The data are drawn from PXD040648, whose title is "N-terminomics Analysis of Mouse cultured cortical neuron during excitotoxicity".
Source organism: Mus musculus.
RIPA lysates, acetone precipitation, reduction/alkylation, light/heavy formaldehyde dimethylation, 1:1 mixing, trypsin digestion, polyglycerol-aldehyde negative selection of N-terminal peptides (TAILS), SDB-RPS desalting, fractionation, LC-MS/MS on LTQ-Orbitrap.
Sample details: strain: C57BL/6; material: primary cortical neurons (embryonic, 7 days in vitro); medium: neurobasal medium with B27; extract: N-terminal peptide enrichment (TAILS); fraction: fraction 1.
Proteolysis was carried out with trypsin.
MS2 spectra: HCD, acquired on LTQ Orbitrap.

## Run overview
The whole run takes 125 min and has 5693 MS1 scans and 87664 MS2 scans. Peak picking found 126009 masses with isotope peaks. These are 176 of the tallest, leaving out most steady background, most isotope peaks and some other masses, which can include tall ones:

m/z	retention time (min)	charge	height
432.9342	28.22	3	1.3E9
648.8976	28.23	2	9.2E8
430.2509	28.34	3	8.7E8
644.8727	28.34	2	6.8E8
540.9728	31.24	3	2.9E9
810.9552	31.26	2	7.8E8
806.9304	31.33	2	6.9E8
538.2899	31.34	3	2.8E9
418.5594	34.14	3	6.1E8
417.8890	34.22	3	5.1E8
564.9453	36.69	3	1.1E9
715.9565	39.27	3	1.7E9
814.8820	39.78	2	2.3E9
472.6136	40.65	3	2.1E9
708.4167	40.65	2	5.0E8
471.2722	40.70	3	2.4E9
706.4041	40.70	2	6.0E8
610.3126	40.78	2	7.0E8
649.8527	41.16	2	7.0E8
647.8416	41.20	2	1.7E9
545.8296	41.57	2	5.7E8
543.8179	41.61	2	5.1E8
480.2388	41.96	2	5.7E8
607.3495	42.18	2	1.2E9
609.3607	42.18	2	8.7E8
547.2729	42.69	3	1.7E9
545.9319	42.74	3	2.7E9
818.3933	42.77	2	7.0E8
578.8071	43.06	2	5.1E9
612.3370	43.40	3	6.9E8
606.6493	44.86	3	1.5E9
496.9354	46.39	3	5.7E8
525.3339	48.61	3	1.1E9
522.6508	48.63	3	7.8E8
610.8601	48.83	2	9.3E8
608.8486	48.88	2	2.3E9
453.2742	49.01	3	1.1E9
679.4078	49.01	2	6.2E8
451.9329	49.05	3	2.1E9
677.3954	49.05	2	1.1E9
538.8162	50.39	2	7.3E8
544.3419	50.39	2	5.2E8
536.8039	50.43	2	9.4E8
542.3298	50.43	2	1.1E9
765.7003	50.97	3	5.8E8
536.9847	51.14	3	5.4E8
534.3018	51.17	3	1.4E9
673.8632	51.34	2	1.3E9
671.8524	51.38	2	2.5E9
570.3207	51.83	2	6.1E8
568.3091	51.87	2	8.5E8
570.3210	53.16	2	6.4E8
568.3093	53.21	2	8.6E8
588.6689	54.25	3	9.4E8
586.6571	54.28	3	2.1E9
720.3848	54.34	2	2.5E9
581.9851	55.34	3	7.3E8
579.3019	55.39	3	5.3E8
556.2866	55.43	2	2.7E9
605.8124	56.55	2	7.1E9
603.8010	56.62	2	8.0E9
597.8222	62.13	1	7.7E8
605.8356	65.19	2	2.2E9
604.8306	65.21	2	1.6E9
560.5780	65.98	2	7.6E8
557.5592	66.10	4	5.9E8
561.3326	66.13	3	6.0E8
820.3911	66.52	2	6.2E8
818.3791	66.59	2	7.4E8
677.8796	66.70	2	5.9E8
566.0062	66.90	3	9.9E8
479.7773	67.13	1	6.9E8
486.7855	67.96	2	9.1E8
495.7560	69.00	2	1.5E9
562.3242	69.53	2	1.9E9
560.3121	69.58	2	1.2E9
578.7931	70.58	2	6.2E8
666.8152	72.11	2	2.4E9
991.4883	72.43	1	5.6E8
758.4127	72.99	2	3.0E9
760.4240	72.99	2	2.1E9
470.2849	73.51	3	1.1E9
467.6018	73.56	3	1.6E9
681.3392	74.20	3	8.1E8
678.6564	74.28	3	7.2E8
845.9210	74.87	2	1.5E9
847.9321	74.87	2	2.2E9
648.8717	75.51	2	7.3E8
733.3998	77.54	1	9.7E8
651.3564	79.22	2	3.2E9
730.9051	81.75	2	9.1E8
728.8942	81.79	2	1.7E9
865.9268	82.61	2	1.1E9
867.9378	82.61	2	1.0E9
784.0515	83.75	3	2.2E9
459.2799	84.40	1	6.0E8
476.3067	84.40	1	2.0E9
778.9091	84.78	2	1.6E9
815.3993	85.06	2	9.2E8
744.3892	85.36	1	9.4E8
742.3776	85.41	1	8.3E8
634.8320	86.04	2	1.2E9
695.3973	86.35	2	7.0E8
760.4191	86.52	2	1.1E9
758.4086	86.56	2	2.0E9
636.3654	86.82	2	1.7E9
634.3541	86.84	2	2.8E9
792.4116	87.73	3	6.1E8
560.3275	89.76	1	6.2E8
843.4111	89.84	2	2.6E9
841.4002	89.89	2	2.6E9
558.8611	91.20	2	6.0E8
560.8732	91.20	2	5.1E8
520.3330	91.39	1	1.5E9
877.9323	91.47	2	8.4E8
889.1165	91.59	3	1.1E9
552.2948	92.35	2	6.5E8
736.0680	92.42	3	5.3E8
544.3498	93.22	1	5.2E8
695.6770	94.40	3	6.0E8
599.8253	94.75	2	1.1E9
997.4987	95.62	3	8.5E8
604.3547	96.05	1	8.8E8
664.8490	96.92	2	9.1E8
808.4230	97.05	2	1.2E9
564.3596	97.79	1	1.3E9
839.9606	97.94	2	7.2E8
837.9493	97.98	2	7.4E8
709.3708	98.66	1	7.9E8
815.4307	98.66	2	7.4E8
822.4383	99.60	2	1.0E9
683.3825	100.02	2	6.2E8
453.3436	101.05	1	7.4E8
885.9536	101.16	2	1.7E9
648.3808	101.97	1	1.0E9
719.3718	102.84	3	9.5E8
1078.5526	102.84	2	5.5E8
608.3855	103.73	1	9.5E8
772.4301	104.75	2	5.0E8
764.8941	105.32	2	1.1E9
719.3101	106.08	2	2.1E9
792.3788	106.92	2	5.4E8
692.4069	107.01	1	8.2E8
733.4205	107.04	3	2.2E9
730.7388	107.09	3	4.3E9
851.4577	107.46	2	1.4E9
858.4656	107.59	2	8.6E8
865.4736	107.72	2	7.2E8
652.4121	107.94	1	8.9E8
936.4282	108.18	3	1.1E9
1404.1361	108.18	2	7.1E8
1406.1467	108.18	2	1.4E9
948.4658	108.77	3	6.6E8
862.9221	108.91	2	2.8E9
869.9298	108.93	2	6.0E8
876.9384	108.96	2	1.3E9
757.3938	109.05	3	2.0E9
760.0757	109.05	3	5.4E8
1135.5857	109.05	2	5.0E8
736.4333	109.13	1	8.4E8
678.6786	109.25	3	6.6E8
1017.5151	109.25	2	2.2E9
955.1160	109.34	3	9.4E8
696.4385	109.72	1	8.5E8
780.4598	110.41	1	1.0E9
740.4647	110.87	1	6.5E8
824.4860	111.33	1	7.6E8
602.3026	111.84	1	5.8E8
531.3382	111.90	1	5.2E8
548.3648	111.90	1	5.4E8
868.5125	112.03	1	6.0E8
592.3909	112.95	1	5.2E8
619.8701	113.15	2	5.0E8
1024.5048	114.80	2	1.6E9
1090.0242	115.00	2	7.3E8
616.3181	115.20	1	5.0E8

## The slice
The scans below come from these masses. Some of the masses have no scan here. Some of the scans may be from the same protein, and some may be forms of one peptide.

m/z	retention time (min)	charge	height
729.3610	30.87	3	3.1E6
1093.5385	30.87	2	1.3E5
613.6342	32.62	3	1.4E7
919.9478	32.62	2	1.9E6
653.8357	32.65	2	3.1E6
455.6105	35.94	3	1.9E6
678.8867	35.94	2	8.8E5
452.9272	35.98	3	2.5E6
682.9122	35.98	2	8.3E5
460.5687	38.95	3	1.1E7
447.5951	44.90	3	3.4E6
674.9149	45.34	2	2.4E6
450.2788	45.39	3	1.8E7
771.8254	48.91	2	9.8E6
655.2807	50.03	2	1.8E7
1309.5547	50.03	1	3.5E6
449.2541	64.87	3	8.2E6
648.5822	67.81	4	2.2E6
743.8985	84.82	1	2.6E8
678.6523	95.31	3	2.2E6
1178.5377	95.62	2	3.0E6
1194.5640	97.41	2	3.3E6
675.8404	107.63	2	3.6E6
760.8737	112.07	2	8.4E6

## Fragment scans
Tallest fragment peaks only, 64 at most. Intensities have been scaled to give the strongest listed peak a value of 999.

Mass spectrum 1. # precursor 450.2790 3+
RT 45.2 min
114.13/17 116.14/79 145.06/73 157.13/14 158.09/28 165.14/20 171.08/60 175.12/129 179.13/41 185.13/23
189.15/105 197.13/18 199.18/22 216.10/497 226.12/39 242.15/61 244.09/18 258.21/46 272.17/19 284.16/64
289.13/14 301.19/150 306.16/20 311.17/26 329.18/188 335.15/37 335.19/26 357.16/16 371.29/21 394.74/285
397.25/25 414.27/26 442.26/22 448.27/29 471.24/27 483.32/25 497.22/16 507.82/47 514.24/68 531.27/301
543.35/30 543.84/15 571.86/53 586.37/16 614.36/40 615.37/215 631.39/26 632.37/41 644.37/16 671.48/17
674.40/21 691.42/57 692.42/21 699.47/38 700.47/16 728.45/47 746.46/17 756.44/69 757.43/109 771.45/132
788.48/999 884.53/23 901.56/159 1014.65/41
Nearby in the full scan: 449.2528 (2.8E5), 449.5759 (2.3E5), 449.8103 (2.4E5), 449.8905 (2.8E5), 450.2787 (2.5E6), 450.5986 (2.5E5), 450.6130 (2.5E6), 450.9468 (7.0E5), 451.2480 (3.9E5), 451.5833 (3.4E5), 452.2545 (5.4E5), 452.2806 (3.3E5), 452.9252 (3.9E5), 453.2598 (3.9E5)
Sequence: (+32.06)-SSGALLPK(+32.06)PQMR
Posterior probability: 0.90
Other possibilities: none
From: Cytochrome c oxidase subunit 6C (Cox6c, Q9CPQ1)
Ions assigned: int SG at 145.06, int AL-28 at 157.13, y1-17 at 158.09, y1 at 175.12, a2 at 179.13, int AL at 185.13, int SGA at 216.10, int PQ at 226.12, int GAL at 242.15, int PK(+32.06) at 258.21, y2-17 at 289.13, y2 at 306.16, int SGAL at 329.18, b4 at 335.19, int LPK(+32.06) at 371.29, y6(2+) at 394.74, b5 at 448.27, int PK(+32.06)PQ at 483.32, y8(2+) at 507.82, y4-17 at 514.24, y4 at 531.27, y10(2+) at 571.86, int PK(+32.06)PQM at 614.36, y11(2+) at 615.37, y5-17 at 674.40, y5 at 691.42, y6-17 at 771.45, y6 at 788.48, y7-17 at 884.53, y7 at 901.56, y8 at 1014.65

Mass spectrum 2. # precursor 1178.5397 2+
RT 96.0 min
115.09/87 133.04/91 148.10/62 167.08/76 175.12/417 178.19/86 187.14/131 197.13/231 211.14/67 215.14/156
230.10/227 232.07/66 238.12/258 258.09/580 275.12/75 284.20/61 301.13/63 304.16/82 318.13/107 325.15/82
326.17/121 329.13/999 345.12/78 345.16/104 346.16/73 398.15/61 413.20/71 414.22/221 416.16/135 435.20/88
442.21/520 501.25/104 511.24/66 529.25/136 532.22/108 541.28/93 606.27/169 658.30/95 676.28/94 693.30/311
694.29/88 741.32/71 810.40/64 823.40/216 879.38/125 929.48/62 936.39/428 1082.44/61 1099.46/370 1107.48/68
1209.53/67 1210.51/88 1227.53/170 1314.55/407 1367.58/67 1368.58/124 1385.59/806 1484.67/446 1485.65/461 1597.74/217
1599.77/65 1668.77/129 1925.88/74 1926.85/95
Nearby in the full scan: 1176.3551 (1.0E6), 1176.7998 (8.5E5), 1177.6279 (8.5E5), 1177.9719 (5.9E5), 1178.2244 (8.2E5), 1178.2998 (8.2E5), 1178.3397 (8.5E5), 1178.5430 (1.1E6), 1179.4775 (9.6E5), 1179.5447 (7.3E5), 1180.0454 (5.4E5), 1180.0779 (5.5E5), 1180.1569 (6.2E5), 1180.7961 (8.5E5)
Sequence: LTESPC(+57.02)ALVASQYGWSGNMER
Posterior probability: 0.99
Other possibilities: none
From: Endoplasmin (Hsp90b1, P08113)
Ions assigned: C(cam) immonium at 133.04, y1 at 175.12, a2 at 187.14, b2-18 at 197.13, b2 at 215.14, int PC(+57.02)-28 at 230.10, int C(+57.02)A at 232.07, int PC(+57.02) at 258.09, int ALV at 284.20, y2 at 304.16, int TES at 318.13, b3-18 at 326.17, int PC(+57.02)A at 329.13, int C(+57.02)AL at 345.16, b4-18 at 413.20, int SPC(+57.02)A at 416.16, y3 at 435.20, int PC(+57.02)AL at 442.21, y4-17 at 532.22, int PC(+57.02)ALV at 541.28, y5 at 606.27, y6-17 at 676.28, y6 at 693.30, b7-18 at 741.32, y7 at 879.38, y8 at 936.39, y9-17 at 1082.44, y9 at 1099.46, y10-18 at 1209.53, y10-17 at 1210.51, y10 at 1227.53, y11 at 1314.55, y12-18 at 1367.58, y12-17 at 1368.58, y12 at 1385.59, y13 at 1484.67, y14 at 1597.74, y15 at 1668.77, y17 at 1925.88

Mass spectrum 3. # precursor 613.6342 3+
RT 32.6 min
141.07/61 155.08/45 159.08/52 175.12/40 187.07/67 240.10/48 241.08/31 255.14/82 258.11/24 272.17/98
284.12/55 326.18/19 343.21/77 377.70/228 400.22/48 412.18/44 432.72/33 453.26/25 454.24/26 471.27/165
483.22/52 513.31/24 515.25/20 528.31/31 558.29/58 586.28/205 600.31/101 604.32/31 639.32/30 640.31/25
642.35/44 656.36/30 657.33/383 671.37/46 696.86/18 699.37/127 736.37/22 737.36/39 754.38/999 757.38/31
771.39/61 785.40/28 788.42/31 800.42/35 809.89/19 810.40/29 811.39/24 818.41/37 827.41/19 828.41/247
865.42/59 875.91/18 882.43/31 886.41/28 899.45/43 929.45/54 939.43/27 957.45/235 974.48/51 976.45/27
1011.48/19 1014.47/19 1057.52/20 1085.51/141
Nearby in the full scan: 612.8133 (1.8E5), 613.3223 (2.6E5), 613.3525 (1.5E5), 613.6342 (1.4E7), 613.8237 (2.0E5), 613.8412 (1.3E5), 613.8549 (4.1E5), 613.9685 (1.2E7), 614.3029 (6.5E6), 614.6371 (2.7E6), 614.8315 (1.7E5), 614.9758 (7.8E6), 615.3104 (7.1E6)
Sequence: ADNEK(+28.03)LEEQPGEQAPR
Posterior probability: 0.85
Other possibilities: none
From: Hepatoma-derived growth factor-related protein 2 (Hdgfl2, Q3UMU9)
Ions assigned: int PG at 155.08, a2 at 159.08, y1 at 175.12, b2 at 187.07, int EQ-18 at 240.10, y2-17 at 255.14, int EQ at 258.11, y2 at 272.17, int PGE at 284.12, y3-17 at 326.18, y3 at 343.21, y7(2+) at 377.70, int NEK(+28.03) at 400.22, int EQPG at 412.18, y8-18(2+) at 432.72, y4-18 at 453.26, y4-17 at 454.24, y4 at 471.27, int PGEQA at 483.22, int NEK(+28.03)L at 513.31, int DNEK(+28.03) at 515.25, int EK(+28.03)LE at 528.31, a5 at 558.29, b5 at 586.28, y5 at 600.31, y6-18 at 639.32, y6 at 657.33, a6 at 671.37, y12-17(2+) at 696.86, b6 at 699.37, y7-18 at 736.37, y7-17 at 737.36, y7 at 754.38, b7-18 at 810.40, b7-17 at 811.39, y14-17(2+) at 818.41, b7 at 828.41, y8-17 at 865.42, y15-17(2+) at 875.91, a8 at 929.45, b8 at 957.45, y9 at 1011.48, a9 at 1057.52, b9 at 1085.51

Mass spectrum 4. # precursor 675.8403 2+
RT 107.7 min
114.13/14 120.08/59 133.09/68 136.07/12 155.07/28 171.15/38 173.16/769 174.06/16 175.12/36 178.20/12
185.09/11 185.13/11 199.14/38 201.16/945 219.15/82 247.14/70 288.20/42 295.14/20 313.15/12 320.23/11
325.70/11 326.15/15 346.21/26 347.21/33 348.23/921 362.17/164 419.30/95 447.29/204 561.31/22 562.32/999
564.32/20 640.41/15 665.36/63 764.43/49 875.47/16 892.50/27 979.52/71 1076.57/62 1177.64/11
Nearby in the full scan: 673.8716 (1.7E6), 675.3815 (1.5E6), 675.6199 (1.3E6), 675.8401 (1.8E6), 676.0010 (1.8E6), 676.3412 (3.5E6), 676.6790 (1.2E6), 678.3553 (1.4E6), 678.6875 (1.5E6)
Sequence: (+42.01)-MTPSQVTFEIR
Posterior probability: 0.90
Other possibilities: none
From: Glycerophosphocholine phosphodiesterase GPCPD1 (Gpcpd1, Q8C0L9)
Ions assigned: F immonium at 120.08, b1 at 174.06, y1 at 175.12, y2 at 288.20, y4 at 564.32, y5 at 665.36, y6 at 764.43, y7-17 at 875.47, y7 at 892.50, y8 at 979.52, y9 at 1076.57, y10 at 1177.64

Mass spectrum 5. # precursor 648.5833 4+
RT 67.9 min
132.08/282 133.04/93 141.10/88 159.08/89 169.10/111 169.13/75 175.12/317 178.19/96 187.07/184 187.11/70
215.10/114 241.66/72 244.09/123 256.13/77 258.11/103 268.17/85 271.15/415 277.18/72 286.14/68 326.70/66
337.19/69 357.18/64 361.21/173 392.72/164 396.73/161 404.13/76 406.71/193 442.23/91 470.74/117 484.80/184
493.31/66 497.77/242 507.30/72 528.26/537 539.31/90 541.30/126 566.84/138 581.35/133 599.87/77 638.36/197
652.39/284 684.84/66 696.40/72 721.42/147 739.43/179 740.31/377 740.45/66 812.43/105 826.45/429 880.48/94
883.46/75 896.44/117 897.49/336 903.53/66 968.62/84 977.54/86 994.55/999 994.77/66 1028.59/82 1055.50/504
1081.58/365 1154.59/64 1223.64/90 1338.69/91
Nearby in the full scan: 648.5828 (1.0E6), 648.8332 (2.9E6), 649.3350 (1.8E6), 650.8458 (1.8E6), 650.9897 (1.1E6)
Sequence: (+28.03)-MK(+28.03)PPAAC(+57.02)AGDVVDAASPASTVNHLR
Posterior probability: 0.90
Other possibilities: none
From: Thimet oligopeptidase (Thop1, Q8C1A5)
Ions assigned: a1 at 132.08, C(cam) immonium at 133.04, int PA-28 at 141.10, int AS at 159.08, int PA at 169.10, y1 at 175.12, int DA at 187.07, int DV-28 at 187.11, int DV at 215.10, int AGD at 244.09, int ASP at 256.13, int DAA at 258.11, int VDA at 286.14, b6(2+) at 326.70, int PPAA at 337.19, int VDAA at 357.18, y6-18(2+) at 361.21, int C(+57.02)AGD at 404.13, b7(2+) at 406.71, b8(2+) at 442.23, b9(2+) at 470.74, y9(2+) at 497.77, b10(2+) at 528.26, y4 at 539.31, y10(2+) at 541.30, b5 at 581.35, b6 at 652.39, b13(2+) at 684.84, y6-18 at 721.42, y6 at 739.43, b7 at 812.43, y7 at 826.45, b8 at 883.46, y8 at 897.49, y9 at 994.55, b10 at 1055.50, y10 at 1081.58, b11 at 1154.59, y12 at 1223.64, y13 at 1338.69

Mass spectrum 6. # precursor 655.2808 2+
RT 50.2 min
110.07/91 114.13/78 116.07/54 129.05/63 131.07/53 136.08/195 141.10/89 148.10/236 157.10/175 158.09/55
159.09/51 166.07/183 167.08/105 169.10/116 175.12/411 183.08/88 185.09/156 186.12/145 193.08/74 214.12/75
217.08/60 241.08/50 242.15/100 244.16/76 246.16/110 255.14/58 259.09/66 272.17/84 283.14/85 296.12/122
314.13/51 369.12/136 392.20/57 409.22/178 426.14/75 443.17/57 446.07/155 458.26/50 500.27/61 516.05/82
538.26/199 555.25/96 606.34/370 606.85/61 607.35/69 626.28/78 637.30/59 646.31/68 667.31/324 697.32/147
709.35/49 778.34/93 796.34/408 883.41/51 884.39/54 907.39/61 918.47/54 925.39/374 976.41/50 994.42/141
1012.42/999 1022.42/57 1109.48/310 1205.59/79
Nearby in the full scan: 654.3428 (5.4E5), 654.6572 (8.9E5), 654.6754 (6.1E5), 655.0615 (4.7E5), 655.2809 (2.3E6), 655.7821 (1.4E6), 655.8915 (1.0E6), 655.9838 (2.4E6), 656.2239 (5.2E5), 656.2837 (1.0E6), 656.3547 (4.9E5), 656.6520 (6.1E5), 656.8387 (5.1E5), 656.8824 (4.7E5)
Sequence: (+42.01)-SAPSEEEEYAR
Posterior probability: 0.99
Other possibilities: none
From: Protein bicaudal D homolog 2 (Bicd2, Q921C5)
Ions assigned: Y immonium at 136.08, int AP-28 at 141.10, int PS-28 at 157.10, y1-17 at 158.09, int PS-18 at 167.08, int AP at 169.10, y1 at 175.12, b2-18 at 183.08, int PS at 185.09, int SE at 217.08, int EE-18 at 241.08, y2 at 246.16, int EE at 259.09, int PSE-18 at 296.12, int PSE at 314.13, y3-17 at 392.20, y3 at 409.22, int PSEE at 443.17, y4 at 538.26, y9(2+) at 555.25, y5 at 667.31, y6-18 at 778.34, y6 at 796.34, y7-18 at 907.39, y7 at 925.39, y8-18 at 994.42, y8 at 1012.42, y9 at 1109.48

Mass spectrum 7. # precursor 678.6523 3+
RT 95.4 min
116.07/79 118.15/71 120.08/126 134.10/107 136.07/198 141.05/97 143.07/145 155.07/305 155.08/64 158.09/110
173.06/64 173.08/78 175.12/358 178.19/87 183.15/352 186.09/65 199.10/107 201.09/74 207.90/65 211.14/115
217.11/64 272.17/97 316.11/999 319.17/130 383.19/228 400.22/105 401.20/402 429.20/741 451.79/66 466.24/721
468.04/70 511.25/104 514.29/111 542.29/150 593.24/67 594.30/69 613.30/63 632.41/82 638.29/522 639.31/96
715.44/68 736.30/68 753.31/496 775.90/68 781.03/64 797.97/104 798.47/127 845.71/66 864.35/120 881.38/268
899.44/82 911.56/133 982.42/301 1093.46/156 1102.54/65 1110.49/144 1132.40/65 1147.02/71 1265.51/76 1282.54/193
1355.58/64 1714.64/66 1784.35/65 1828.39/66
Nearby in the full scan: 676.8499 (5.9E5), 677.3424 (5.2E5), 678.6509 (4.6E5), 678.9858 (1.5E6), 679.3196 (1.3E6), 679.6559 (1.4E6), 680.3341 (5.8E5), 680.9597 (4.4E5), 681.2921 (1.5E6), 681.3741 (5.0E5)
Sequence: no peptide assigned

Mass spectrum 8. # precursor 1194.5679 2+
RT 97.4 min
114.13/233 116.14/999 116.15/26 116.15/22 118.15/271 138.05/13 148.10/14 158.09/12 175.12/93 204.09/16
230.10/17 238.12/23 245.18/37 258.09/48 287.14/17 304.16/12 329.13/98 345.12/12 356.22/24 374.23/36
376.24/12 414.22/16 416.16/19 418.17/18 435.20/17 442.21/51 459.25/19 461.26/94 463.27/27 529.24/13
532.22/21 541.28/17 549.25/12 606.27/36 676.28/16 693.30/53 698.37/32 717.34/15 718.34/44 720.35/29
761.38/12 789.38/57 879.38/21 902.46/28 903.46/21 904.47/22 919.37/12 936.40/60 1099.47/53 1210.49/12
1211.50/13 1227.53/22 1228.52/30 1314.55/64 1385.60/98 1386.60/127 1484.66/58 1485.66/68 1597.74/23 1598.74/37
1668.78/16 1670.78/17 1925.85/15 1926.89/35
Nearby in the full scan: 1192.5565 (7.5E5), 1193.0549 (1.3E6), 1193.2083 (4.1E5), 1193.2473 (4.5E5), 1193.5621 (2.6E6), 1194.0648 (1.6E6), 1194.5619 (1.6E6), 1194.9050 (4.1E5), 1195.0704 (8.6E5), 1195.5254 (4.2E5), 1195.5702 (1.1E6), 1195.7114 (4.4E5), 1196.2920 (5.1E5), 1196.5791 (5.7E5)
Relative to scan 2, the neutral mass is about 32.06 Da heavier. The peaks in common include scan 2's y9, y10, y11, y12, y13, y14, y15 and y17.
Sequence: (+32.06)-LTESPC(+57.02)ALVASQYGWSGNMER
Posterior probability: 0.90
Other possibilities: none
From: Endoplasmin (Hsp90b1, P08113)
Ions assigned: a1 at 118.15, y1-17 at 158.09, y1 at 175.12, y2-17 at 287.14, y2 at 304.16, int PC(+57.02)A at 329.13, int SPC(+57.02) at 345.12, b3 at 376.24, int SPC(+57.02)A at 416.16, y3-17 at 418.17, y3 at 435.20, int PC(+57.02)AL at 442.21, b4 at 463.27, y4-17 at 532.22, int PC(+57.02)ALV at 541.28, y4 at 549.25, y5 at 606.27, y6-17 at 676.28, y6 at 693.30, b6 at 720.35, y7 at 879.38, b8 at 904.47, y8-17 at 919.37, y8 at 936.40, y9 at 1099.47, y10-17 at 1210.49, y10-17+i at 1211.50, y10 at 1227.53, y10+i at 1228.52, y11 at 1314.55, y12 at 1385.60, y12+i at 1386.60, y13 at 1484.66, y13+i at 1485.66, y14 at 1597.74, y14+i at 1598.74, y15 at 1668.78, y17 at 1925.85

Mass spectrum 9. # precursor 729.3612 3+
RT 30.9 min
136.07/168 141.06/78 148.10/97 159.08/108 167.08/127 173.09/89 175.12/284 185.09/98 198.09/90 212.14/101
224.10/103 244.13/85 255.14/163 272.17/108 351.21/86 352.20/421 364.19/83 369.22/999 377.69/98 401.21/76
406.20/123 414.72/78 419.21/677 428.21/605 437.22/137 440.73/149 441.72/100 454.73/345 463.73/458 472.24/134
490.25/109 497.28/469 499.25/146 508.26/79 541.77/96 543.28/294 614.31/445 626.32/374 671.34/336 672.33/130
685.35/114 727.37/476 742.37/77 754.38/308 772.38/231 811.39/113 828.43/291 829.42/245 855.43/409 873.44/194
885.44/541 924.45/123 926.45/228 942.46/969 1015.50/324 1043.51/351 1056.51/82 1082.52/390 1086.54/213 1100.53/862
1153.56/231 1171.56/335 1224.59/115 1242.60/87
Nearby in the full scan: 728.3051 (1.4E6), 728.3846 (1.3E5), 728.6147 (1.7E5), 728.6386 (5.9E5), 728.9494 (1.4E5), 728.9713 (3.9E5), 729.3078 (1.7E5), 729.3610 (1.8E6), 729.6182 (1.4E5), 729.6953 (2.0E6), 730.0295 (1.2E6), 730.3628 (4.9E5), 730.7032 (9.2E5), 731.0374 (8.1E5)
Sequence: GEK(+28.03)EAAGTTAAAGTGGTTEQPPR
Posterior probability: 0.85
Other possibilities: none
From: U4/U6.U5 tri-snRNP-associated protein 1 (Sart1, Q9Z315)
Ions assigned: a2 at 159.08, int TA at 173.09, y1 at 175.12, int TAA at 244.13, y2-17 at 255.14, y2 at 272.17, y3-18 at 351.21, y3-17 at 352.20, y6(2+) at 364.19, y3 at 369.22, b8-18(2+) at 377.69, y7-17(2+) at 406.20, y7(2+) at 414.72, b9-18(2+) at 428.21, b9(2+) at 437.22, b10-18(2+) at 463.73, b4 at 472.24, y4 at 497.28, b11-18(2+) at 499.25, b11(2+) at 508.26, y11-18(2+) at 541.77, b5 at 543.28, b6 at 614.31, y5 at 626.32, b7 at 671.34, y6 at 727.37, b8-18 at 754.38, b8 at 772.38, y7-17 at 811.39, y7 at 828.43, b9-18 at 855.43, b9 at 873.44, y8 at 885.44, y9-18 at 924.45, b10-18 at 926.45, y9 at 942.46, b11 at 1015.50, y10 at 1043.51, y22-17(2+) at 1056.51, y11-18 at 1082.52, b12 at 1086.54, y11 at 1100.53, y12-18 at 1153.56, y12 at 1171.56, y13-18 at 1224.59, y13 at 1242.60

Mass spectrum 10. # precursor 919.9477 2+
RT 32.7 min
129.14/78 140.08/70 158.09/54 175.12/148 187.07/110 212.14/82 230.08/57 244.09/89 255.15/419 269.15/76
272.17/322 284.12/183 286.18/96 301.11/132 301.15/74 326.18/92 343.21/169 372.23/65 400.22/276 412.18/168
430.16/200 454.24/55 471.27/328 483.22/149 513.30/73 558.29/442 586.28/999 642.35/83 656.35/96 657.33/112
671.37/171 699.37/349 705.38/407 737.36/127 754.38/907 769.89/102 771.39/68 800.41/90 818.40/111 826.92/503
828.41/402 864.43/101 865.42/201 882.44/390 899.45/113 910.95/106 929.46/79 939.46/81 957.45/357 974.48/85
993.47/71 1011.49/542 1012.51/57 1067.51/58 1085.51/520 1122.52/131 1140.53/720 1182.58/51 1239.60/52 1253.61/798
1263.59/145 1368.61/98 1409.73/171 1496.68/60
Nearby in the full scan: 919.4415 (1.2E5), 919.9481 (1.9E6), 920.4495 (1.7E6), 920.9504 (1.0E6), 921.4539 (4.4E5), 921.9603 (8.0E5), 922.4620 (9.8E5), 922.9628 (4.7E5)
Same neutral mass as scan 3, at another charge and at about the same time. Shared peaks include that scan's b9, y1, y2, y3, y4, y6, y7 and y9.
Sequence: ADNEK(+28.03)LEEQPGEQAPR
Posterior probability: 0.90
Other possibilities: none
From: Hepatoma-derived growth factor-related protein 2 (Hdgfl2, Q3UMU9)
Ions assigned: y1-17 at 158.09, y1 at 175.12, b2 at 187.07, int DN at 230.08, int NE at 244.09, y2-17 at 255.15, y2 at 272.17, int PGE at 284.12, int EK(+28.03) at 286.18, b3 at 301.11, y3-17 at 326.18, y3 at 343.21, int NEK(+28.03) at 400.22, int EQPG at 412.18, b4 at 430.16, y4-17 at 454.24, y4 at 471.27, int PGEQA at 483.22, int NEK(+28.03)L at 513.30, a5 at 558.29, b5 at 586.28, y6 at 657.33, a6 at 671.37, b6 at 699.37, y12(2+) at 705.38, y7-17 at 737.36, y7 at 754.38, y13(2+) at 769.89, a7 at 800.41, y14-17(2+) at 818.40, y14(2+) at 826.92, b7 at 828.41, y8-18 at 864.43, y8-17 at 865.42, y8 at 882.44, precursor-18(2+) at 910.95, a8 at 929.46, b8 at 957.45, y9-18 at 993.47, y9 at 1011.49, b9-18 at 1067.51, b9 at 1085.51, y10-18 at 1122.52, y10 at 1140.53, b10 at 1182.58, y11 at 1253.61, y12 at 1409.73, b13 at 1496.68

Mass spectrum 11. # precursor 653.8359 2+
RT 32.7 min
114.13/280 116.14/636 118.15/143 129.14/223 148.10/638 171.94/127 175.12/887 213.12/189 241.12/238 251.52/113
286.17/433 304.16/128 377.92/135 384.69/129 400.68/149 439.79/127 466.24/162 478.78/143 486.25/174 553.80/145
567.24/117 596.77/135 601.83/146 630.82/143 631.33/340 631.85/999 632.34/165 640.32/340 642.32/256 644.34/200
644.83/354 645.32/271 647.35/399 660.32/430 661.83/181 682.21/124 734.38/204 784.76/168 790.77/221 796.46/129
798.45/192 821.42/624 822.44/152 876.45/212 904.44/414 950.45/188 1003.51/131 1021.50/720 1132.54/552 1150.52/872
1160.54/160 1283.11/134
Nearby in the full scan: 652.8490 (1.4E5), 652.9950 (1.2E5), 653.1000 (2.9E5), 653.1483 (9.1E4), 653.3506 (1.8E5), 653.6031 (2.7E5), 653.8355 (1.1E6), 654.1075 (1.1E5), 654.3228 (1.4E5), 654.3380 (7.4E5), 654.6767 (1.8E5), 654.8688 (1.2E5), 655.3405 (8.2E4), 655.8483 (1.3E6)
Sequence: K(+28.03)EAESSPFVER
Posterior probability: 0.65
Other possibilities: (+28.03)-KEAESSPFVER - 0.25
From: Endoplasmin (Hsp90b1, P08113)
Ions assigned for the leading candidate: a1 at 129.14, y1 at 175.12, b2 at 286.17, y2 at 304.16, b4 at 486.25, b6-18 at 642.32, precursor-18(2+) at 644.83, precursor-17(2+) at 645.32, y5 at 647.35, b6 at 660.32, y6 at 734.38, y7 at 821.42, b8 at 904.44, y8 at 950.45, b9 at 1003.51, y9 at 1021.50, b10 at 1132.54, y10 at 1150.52

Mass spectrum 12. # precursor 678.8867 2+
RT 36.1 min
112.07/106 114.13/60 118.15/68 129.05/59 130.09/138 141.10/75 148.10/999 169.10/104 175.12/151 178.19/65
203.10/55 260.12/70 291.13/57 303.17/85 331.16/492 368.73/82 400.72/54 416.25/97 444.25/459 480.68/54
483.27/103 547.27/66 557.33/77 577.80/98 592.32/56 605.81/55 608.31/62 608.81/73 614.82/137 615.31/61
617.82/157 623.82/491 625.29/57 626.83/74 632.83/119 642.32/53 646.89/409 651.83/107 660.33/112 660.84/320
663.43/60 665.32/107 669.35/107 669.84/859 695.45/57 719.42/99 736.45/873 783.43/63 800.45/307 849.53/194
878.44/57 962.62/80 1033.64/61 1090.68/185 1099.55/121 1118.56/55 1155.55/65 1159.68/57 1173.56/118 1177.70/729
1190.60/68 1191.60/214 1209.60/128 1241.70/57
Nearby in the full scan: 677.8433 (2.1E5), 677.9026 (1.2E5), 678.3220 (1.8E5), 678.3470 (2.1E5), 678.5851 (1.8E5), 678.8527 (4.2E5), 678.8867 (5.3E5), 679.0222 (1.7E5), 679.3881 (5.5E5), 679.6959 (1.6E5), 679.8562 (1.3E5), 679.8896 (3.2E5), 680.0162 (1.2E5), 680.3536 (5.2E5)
Sequence: (+28.03)-SSGALLPK(+28.03)PQM(+15.99)R
Posterior probability: 0.90
Other possibilities: none
From: Cytochrome c oxidase subunit 6C (Cox6c, Q9CPQ1)
Ions assigned: y1 at 175.12, b2 at 203.10, b3 at 260.12, a4 at 303.17, b4 at 331.16, y6-64(2+) at 368.73, y6(2+) at 400.72, a5 at 416.25, b5 at 444.25, y4-64 at 483.27, y4 at 547.27, b6 at 557.33, precursor-64(2+) at 646.89, y6-64 at 736.45, y6-17 at 783.43, y6 at 800.45, y7-64 at 849.53, y8-64 at 962.62, y10-64 at 1090.68, y11-64 at 1177.70, y11 at 1241.70

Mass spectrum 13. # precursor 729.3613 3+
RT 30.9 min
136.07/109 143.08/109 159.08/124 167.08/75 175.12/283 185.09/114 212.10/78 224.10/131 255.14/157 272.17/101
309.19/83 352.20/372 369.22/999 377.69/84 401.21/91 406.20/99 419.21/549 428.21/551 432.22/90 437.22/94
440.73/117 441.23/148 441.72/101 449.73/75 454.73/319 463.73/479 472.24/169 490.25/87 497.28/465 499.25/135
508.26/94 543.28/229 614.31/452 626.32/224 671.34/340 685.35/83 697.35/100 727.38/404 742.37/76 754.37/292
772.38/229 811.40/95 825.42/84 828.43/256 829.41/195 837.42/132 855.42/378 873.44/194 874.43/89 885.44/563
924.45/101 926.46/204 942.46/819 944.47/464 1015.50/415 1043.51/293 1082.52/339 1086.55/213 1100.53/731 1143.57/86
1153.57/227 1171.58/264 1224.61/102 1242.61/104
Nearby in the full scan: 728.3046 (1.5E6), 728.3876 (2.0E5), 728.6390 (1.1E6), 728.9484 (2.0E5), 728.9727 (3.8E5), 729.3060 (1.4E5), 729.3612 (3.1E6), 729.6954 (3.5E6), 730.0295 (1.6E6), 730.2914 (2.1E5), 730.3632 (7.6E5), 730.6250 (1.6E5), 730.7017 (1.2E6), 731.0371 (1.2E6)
Same precursor as scan 9 and at about the same time. Recurring here: that scan's y6, y7, y8, y9, y10, y11, y12 and y13.
Sequence: GEK(+28.03)EAAGTTAAAGTGGTTEQPPR
Posterior probability: 0.85
Other possibilities: none
From: U4/U6.U5 tri-snRNP-associated protein 1 (Sart1, Q9Z315)
Ions assigned: int AA at 143.08, a2 at 159.08, y1 at 175.12, y2-17 at 255.14, y2 at 272.17, y3-17 at 352.20, y3 at 369.22, b8-18(2+) at 377.69, y7-17(2+) at 406.20, b9-18(2+) at 428.21, b9(2+) at 437.22, b10-18(2+) at 463.73, b4 at 472.24, y4 at 497.28, b11-18(2+) at 499.25, b11(2+) at 508.26, b5 at 543.28, b6 at 614.31, y5 at 626.32, b7 at 671.34, y6 at 727.38, b8-18 at 754.37, b8 at 772.38, y7-17 at 811.40, y7 at 828.43, b9-18 at 855.42, b9 at 873.44, y8 at 885.44, y9-18 at 924.45, b10-18 at 926.46, y9 at 942.46, b10 at 944.47, b11 at 1015.50, y10 at 1043.51, y11-18 at 1082.52, b12 at 1086.55, y11 at 1100.53, b13 at 1143.57, y12-18 at 1153.57, y12 at 1171.58, y13 at 1242.61

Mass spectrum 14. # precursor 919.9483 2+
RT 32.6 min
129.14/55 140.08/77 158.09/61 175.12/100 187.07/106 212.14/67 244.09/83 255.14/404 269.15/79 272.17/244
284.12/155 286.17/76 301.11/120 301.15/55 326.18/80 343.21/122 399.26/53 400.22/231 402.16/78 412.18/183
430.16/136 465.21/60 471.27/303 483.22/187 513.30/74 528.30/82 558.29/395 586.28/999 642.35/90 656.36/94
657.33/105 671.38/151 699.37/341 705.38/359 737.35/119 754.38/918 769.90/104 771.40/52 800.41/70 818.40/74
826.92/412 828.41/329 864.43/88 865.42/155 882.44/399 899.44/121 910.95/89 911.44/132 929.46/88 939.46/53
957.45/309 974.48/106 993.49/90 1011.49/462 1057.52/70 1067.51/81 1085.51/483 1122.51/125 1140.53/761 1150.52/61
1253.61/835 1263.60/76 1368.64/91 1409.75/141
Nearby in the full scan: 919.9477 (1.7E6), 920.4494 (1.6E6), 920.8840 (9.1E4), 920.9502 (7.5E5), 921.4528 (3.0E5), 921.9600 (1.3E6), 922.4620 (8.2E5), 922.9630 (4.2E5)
The same precursor as scan 10 and at about the same time. The peaks in common include that scan's y8, y9, y10, y11, y12, y12(2+), y13(2+) and y14(2+).
Sequence: ADNEK(+28.03)LEEQPGEQAPR
Posterior probability: 0.90
Other possibilities: none
From: Hepatoma-derived growth factor-related protein 2 (Hdgfl2, Q3UMU9)
Ions assigned: y1-17 at 158.09, y1 at 175.12, b2 at 187.07, int NE at 244.09, y2-17 at 255.14, y2 at 272.17, int PGE at 284.12, int EK(+28.03) at 286.17, b3 at 301.11, y3-17 at 326.18, y3 at 343.21, int EK(+28.03)L at 399.26, int NEK(+28.03) at 400.22, a4 at 402.16, int EQPG at 412.18, b4 at 430.16, y4 at 471.27, int PGEQA at 483.22, int NEK(+28.03)L at 513.30, int EK(+28.03)LE at 528.30, a5 at 558.29, b5 at 586.28, y6 at 657.33, a6 at 671.38, b6 at 699.37, y12(2+) at 705.38, y7-17 at 737.35, y7 at 754.38, y13(2+) at 769.90, a7 at 800.41, y14-17(2+) at 818.40, y14(2+) at 826.92, b7 at 828.41, y8-18 at 864.43, y8-17 at 865.42, y8 at 882.44, precursor-18(2+) at 910.95, precursor-17(2+) at 911.44, a8 at 929.46, b8 at 957.45, y9-18 at 993.49, y9 at 1011.49, a9 at 1057.52, b9-18 at 1067.51, b9 at 1085.51, y10-18 at 1122.51, y10 at 1140.53, y11 at 1253.61, b12 at 1368.64, y12 at 1409.75

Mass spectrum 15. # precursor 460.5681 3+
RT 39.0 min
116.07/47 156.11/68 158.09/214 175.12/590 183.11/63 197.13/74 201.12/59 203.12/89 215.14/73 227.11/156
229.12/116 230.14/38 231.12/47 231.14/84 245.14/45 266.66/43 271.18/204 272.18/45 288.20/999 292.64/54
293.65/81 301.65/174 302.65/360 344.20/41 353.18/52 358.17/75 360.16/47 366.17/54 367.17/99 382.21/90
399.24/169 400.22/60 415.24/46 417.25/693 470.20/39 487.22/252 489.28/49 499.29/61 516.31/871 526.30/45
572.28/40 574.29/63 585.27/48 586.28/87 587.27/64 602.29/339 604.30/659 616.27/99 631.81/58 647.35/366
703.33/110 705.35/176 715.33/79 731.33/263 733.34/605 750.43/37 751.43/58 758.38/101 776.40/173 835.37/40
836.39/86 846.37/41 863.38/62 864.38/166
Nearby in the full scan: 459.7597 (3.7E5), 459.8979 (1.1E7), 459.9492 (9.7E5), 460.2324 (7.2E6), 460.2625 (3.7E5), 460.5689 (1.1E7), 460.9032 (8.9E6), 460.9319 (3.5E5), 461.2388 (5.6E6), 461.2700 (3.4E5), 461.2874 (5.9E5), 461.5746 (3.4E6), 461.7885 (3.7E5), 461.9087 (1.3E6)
Sequence: (+28.03)-SDIYPELMDLR
Posterior probability: 0.75
Other possibilities: (+28.03)-SDIYPEMLDLR - 0.10
From: Glycerophosphocholine phosphodiesterase GPCPD1 (Gpcpd1, Q8C0L9), if the peptide is right
Ions assigned for the leading candidate: b1 at 116.07, y1-17 at 158.09, y1 at 175.12, int DI-28 at 201.12, int DI at 229.12, y2-17 at 271.18, y2 at 288.20, int LMD at 360.16, b5-18 at 586.28, b5 at 604.30, y5 at 647.35, a6 at 705.35, b6-18 at 715.33, b6 at 733.34, y6-18 at 758.38, y6 at 776.40

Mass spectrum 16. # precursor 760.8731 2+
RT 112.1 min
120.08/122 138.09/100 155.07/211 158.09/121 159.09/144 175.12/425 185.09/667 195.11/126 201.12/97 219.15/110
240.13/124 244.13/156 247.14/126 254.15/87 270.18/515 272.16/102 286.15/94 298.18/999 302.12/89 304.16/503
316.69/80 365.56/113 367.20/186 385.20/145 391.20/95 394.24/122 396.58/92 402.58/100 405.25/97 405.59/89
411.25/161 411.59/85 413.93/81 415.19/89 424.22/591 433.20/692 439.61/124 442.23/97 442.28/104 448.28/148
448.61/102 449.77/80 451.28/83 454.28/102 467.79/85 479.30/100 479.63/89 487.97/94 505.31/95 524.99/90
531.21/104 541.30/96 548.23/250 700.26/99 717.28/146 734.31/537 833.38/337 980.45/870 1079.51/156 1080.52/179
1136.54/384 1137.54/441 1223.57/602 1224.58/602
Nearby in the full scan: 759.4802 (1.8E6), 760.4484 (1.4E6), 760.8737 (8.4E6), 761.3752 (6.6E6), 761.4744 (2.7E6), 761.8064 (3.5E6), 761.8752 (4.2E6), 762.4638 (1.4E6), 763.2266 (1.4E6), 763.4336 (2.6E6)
Sequence: (+42.01)-AALSGVFVWDEER
Posterior probability: 0.99
Other possibilities: none
From: StAR-related lipid transfer protein 7, mitochondrial (Stard7, Q8R1R3)
Ions assigned: F immonium at 120.08, y1-17 at 158.09, W immonium at 159.09, y1 at 175.12, b2 at 185.09, int LS at 201.12, int VF-28 at 219.15, int SGV at 244.13, int VF at 247.14, int ALS-18 at 254.15, a3 at 270.18, int ALS at 272.16, y2-18 at 286.15, b3 at 298.18, int WD at 302.12, y2 at 304.16, b4-18 at 367.20, int SGVF at 391.20, y3-18 at 415.19, b5-18 at 424.22, y3 at 433.20, b5 at 442.23, y4-17 at 531.21, b6 at 541.30, y4 at 548.23, y5-17 at 717.28, y5 at 734.31, y6 at 833.38, y7 at 980.45, y8 at 1079.51, y8+i at 1080.52, y9 at 1136.54, y9+i at 1137.54, y10 at 1223.57, y10+i at 1224.58

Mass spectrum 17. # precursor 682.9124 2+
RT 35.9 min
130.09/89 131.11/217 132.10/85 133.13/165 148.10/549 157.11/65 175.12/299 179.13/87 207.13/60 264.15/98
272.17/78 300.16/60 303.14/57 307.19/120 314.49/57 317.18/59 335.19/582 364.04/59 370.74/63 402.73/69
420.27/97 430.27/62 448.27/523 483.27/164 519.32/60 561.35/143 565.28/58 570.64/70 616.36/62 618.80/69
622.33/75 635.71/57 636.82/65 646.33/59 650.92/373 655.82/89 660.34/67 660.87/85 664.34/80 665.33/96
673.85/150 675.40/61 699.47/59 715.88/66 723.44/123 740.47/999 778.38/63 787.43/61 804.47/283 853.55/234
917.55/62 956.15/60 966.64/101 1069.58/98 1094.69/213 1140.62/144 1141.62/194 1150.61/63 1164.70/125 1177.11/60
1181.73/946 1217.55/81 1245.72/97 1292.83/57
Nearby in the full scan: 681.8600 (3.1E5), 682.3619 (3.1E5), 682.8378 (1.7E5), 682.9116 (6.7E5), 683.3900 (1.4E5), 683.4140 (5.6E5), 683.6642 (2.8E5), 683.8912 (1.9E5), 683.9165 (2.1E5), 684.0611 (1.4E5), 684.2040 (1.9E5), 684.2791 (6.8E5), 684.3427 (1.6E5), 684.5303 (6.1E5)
Compared with scan 1, the neutral mass is about 16.00 Da heavier. Shared peaks include that scan's b4, b5 and y1. Shifted by that mass, divided by the ion's charge: scan 1's y6 to 804.47, y6(2+) to 402.73, y7 to 917.55.
Sequence: (+32.06)-SSGALLPK(+32.06)PQM(+15.99)R
Posterior probability: 0.90
Other possibilities: none
From: Cytochrome c oxidase subunit 6C (Cox6c, Q9CPQ1)
Ions assigned: y1-18 at 157.11, y1 at 175.12, a2 at 179.13, b2 at 207.13, b3 at 264.15, a4 at 307.19, b4-18 at 317.18, b4 at 335.19, y6(2+) at 402.73, a5 at 420.27, b5 at 448.27, y4-64 at 483.27, b6 at 561.35, precursor-64(2+) at 650.92, y6-64 at 740.47, y6 at 804.47, y7-64 at 853.55, y7 at 917.55, y8-64 at 966.64, y10-64 at 1094.69, y11-64 at 1181.73, y11 at 1245.72

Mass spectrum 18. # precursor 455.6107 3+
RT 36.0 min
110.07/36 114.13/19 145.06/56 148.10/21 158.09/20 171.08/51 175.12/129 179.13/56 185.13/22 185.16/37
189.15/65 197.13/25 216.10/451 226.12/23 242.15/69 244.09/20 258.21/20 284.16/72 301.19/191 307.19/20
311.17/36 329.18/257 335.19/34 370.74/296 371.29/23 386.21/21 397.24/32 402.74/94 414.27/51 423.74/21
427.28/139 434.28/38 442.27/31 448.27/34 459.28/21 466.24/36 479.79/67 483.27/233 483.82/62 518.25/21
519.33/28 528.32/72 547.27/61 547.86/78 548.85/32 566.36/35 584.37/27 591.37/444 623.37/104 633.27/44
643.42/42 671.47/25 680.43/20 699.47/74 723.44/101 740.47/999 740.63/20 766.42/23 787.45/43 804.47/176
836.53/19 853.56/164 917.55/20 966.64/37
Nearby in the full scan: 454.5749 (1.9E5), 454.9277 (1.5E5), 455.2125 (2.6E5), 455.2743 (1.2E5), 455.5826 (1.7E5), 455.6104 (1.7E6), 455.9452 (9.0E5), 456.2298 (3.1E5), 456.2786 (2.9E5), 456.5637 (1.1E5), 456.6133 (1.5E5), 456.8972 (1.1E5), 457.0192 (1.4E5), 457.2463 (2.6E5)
Sequence: (+32.06)-SSGALLPK(+32.06)PQM(+15.99)R
Posterior probability: 0.40
Other possibilities: none
From: Cytochrome c oxidase subunit 6C (Cox6c, Q9CPQ1), if the peptide is right
Ions assigned: y1-17 at 158.09, y1 at 175.12, a2 at 179.13, a4 at 307.19, b4 at 335.19, y6-64(2+) at 370.74, y3-64 at 386.21, y6(2+) at 402.74, y7-64(2+) at 427.28, precursor-64(3+) at 434.28, b5 at 448.27, y7(2+) at 459.28, y4-64 at 483.27, y4 at 547.27, y11-64(2+) at 591.37, y11(2+) at 623.37, y5-64 at 643.42, y6-64 at 740.47, y6-17 at 787.45, y6 at 804.47, y7-64 at 853.56, y7 at 917.55, y8-64 at 966.64

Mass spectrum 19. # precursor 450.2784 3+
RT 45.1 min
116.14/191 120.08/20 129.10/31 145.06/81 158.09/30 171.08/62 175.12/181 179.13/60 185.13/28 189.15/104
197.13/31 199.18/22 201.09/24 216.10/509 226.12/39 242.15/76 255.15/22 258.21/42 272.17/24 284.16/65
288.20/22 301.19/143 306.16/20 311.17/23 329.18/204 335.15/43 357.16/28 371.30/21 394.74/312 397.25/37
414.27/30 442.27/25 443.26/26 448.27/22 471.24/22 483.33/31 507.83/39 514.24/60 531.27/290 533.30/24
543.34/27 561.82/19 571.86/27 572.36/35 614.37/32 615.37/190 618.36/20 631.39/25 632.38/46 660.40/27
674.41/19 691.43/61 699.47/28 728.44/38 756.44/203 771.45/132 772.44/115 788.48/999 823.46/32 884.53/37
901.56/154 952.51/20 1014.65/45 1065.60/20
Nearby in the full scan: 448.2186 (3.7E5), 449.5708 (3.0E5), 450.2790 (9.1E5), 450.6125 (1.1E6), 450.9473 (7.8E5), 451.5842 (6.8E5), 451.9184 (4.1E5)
Same precursor as scan 1 and at about the same time. Shared peaks include that scan's y5, y6, y6(2+), y7, y8, y8(2+), y10(2+) and y11(2+).
Sequence: (+32.06)-SSGALLPK(+32.06)PQMR
Posterior probability: 0.90
Other possibilities: none
From: Cytochrome c oxidase subunit 6C (Cox6c, Q9CPQ1)
Ions assigned: int SG at 145.06, y1-17 at 158.09, y1 at 175.12, a2 at 179.13, int AL at 185.13, int SGA at 216.10, int PQ at 226.12, int GAL at 242.15, int PK(+32.06) at 258.21, y2 at 306.16, int SGAL at 329.18, int PQM at 357.16, int LPK(+32.06) at 371.30, y6(2+) at 394.74, b5 at 448.27, int PK(+32.06)PQ at 483.33, y8(2+) at 507.83, y4 at 531.27, y9(2+) at 543.34, y10(2+) at 571.86, y10(2+)+i at 572.36, int PK(+32.06)PQM at 614.37, y11(2+) at 615.37, y5 at 691.43, y6-17 at 771.45, y6 at 788.48, y7-17 at 884.53, y7 at 901.56, y8 at 1014.65

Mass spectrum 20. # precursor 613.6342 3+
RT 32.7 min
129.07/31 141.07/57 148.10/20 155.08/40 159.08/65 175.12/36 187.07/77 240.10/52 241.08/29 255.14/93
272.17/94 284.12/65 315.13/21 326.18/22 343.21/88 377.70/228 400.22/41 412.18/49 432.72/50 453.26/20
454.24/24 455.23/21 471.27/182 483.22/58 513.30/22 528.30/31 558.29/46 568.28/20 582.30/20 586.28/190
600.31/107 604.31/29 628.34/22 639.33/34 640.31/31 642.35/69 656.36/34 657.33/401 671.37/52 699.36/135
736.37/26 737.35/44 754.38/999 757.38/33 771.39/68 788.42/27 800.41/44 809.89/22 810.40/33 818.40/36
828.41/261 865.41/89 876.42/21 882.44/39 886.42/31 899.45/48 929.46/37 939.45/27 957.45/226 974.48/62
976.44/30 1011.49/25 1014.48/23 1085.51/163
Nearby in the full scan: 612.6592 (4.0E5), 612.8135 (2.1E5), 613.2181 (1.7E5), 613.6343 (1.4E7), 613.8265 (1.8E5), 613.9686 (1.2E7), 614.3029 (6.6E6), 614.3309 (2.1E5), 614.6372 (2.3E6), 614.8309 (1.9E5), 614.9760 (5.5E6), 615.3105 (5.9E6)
The same precursor as scan 3 and at about the same time. The peaks in common include scan 3's y2, y3, y4, y5, y6, y7, y7(2+) and y9.
Sequence: ADNEK(+28.03)LEEQPGEQAPR
Posterior probability: 0.85
Other possibilities: none
From: Hepatoma-derived growth factor-related protein 2 (Hdgfl2, Q3UMU9)
Ions assigned: int PG at 155.08, a2 at 159.08, y1 at 175.12, b2 at 187.07, y2-17 at 255.14, y2 at 272.17, int PGE at 284.12, int GEQ at 315.13, y3-17 at 326.18, y3 at 343.21, y7(2+) at 377.70, int NEK(+28.03) at 400.22, int EQPG at 412.18, y8-18(2+) at 432.72, y4-17 at 454.24, y4 at 471.27, int PGEQA at 483.22, int NEK(+28.03)L at 513.30, int EK(+28.03)LE at 528.30, a5 at 558.29, b5-18 at 568.28, y5-18 at 582.30, b5 at 586.28, y5 at 600.31, y6-17 at 640.31, y6 at 657.33, a6 at 671.37, b6 at 699.36, y7-18 at 736.37, y7-17 at 737.35, y7 at 754.38, b7-18 at 810.40, y14-17(2+) at 818.40, b7 at 828.41, y8-17 at 865.41, y8 at 882.44, a8 at 929.46, b8-18 at 939.45, b8 at 957.45, y9 at 1011.49, b9 at 1085.51

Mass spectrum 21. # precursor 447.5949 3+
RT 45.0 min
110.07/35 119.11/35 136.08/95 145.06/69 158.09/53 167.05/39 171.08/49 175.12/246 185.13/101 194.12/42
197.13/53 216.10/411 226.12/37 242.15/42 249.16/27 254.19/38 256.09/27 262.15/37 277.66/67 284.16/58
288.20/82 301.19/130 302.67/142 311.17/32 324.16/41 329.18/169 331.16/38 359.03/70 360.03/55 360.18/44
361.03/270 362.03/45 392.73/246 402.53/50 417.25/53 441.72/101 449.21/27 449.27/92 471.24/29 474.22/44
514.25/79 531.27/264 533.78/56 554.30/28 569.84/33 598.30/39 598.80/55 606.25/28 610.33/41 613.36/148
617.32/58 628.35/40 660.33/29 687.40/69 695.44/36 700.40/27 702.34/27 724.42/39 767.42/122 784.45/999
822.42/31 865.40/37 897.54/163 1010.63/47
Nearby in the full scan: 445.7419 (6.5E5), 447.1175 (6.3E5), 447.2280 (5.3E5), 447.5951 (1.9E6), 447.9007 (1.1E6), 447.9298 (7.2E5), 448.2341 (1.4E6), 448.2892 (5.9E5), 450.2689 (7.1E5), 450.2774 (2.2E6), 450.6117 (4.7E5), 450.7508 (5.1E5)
Relative to scan 12, this peptide measures about 16.00 Da lighter. The peaks in common include scan 12's b4 and y1. Moved by the same mass, divided by the ion's charge: that scan's y4 to 531.27, y6 to 784.45, y6(2+) to 392.73.
Sequence: (+28.03)-SSGALLPK(+28.03)PQMR
Posterior probability: 0.90
Other possibilities: none
From: Cytochrome c oxidase subunit 6C (Cox6c, Q9CPQ1)
Ions assigned: int SG at 145.06, y1-17 at 158.09, y1 at 175.12, int AL at 185.13, int SGA at 216.10, int PQ at 226.12, int GAL at 242.15, int PK(+28.03) at 254.19, int SGAL at 329.18, b4 at 331.16, y6(2+) at 392.73, y7(2+) at 449.27, y4-17 at 514.25, y4 at 531.27, y10(2+) at 569.84, int PK(+28.03)PQM at 610.33, y11(2+) at 613.36, y5 at 687.40, y6-17 at 767.42, y6 at 784.45, y7 at 897.54

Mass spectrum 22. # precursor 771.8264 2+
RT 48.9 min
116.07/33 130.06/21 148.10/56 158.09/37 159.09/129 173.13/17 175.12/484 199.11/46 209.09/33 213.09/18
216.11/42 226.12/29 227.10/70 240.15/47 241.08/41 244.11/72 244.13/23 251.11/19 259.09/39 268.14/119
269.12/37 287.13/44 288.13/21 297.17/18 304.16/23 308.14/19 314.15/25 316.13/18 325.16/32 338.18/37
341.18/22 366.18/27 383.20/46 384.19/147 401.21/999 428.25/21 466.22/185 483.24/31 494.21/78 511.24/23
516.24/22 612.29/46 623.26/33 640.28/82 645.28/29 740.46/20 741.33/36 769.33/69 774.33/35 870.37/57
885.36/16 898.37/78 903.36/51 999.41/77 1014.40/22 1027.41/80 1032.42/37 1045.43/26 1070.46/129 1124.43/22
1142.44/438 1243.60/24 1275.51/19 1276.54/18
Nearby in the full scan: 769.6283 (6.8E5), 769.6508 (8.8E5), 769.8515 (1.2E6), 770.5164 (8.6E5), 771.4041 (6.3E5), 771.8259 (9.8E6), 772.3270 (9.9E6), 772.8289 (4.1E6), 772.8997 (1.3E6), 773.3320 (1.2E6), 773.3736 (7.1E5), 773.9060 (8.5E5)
Sequence: (-17.03)-QRGWEEEEDPER
Posterior probability: 0.99
Other possibilities: none
From: U4/U6.U5 tri-snRNP-associated protein 1 (Sart1, Q9Z315)
Ions assigned: y1-17 at 158.09, W immonium at 159.09, y1 at 175.12, int PE-28 at 199.11, int PE-18 at 209.09, int DP at 213.09, int GW-28 at 216.11, int PE at 227.10, a2 at 240.15, int EE-18 at 241.08, int GW at 244.11, b2-17 at 251.11, int EE at 259.09, b2 at 268.14, y2-17 at 287.13, int WE-28 at 288.13, a3 at 297.17, y2 at 304.16, b3-17 at 308.14, int WE at 316.13, b3 at 325.16, y3-18 at 383.20, y3-17 at 384.19, y3 at 401.21, a4 at 483.24, b4-17 at 494.21, b4 at 511.24, y4 at 516.24, a5 at 612.29, b5-17 at 623.26, b5 at 640.28, y5 at 645.28, a6 at 741.33, b6 at 769.33, y6 at 774.33, a7 at 870.37, y7-18 at 885.36, b7 at 898.37, y7 at 903.36, a8 at 999.41, y8-18 at 1014.40, b8 at 1027.41, y8 at 1032.42, b9-18 at 1124.43, b9 at 1142.44, y10 at 1275.51

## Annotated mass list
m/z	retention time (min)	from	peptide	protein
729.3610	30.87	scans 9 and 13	GEK(+28.03)EAAGTTAAAGTGGTTEQPPR	Sart1
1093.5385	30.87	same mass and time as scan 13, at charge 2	GEK(+28.03)EAAGTTAAAGTGGTTEQPPR	Sart1
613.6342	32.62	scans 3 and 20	ADNEK(+28.03)LEEQPGEQAPR	Hdgfl2
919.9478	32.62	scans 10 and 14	ADNEK(+28.03)LEEQPGEQAPR	Hdgfl2
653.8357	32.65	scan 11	K(+28.03)EAESSPFVER (site uncertain)	Hsp90b1
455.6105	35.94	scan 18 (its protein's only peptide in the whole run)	(+32.06)-SSGALLPK(+32.06)PQM(+15.99)R (only a guess)	Cox6c, if the peptide is right (rests on one peptide)
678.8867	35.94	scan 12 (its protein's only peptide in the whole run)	(+28.03)-SSGALLPK(+28.03)PQM(+15.99)R	Cox6c (rests on one peptide)
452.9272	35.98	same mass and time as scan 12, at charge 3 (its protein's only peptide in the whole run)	(+28.03)-SSGALLPK(+28.03)PQM(+15.99)R	Cox6c (rests on one peptide)
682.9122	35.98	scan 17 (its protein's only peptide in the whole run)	(+32.06)-SSGALLPK(+32.06)PQM(+15.99)R	Cox6c (rests on one peptide)
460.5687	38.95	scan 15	(+28.03)-SDIYPELMDLR (uncertain)	Gpcpd1, if the peptide is right
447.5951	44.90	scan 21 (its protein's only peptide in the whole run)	(+28.03)-SSGALLPK(+28.03)PQMR	Cox6c (rests on one peptide)
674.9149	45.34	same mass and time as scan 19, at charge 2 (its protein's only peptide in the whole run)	(+32.06)-SSGALLPK(+32.06)PQMR	Cox6c (rests on one peptide)
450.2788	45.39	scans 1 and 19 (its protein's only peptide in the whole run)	(+32.06)-SSGALLPK(+32.06)PQMR	Cox6c (rests on one peptide)
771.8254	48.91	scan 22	(-17.03)-QRGWEEEEDPER	Sart1
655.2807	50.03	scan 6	(+42.01)-SAPSEEEEYAR	Bicd2
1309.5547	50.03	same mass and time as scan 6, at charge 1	(+42.01)-SAPSEEEEYAR	Bicd2
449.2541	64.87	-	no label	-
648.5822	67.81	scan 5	(+28.03)-MK(+28.03)PPAAC(+57.02)AGDVVDAASPASTVNHLR	Thop1
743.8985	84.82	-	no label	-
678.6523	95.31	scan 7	no label	-
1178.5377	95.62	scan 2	LTESPC(+57.02)ALVASQYGWSGNMER	Hsp90b1
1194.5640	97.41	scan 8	(+32.06)-LTESPC(+57.02)ALVASQYGWSGNMER	Hsp90b1
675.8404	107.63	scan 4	(+42.01)-MTPSQVTFEIR	Gpcpd1
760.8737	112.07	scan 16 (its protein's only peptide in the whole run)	(+42.01)-AALSGVFVWDEER	Stard7 (rests on one peptide)

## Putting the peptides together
- Scans 2, 8 and 11: 2 peptides of Endoplasmin (Hsp90b1, P08113). These scans cover residues 547-557 and 640-660 of its 802 residues.
- Scans 9, 13 and 22: 2 peptides of U4/U6.U5 tri-snRNP-associated protein 1 (Sart1, Q9Z315). These scans cover residues 9-31 and 542-553 of its 806 residues.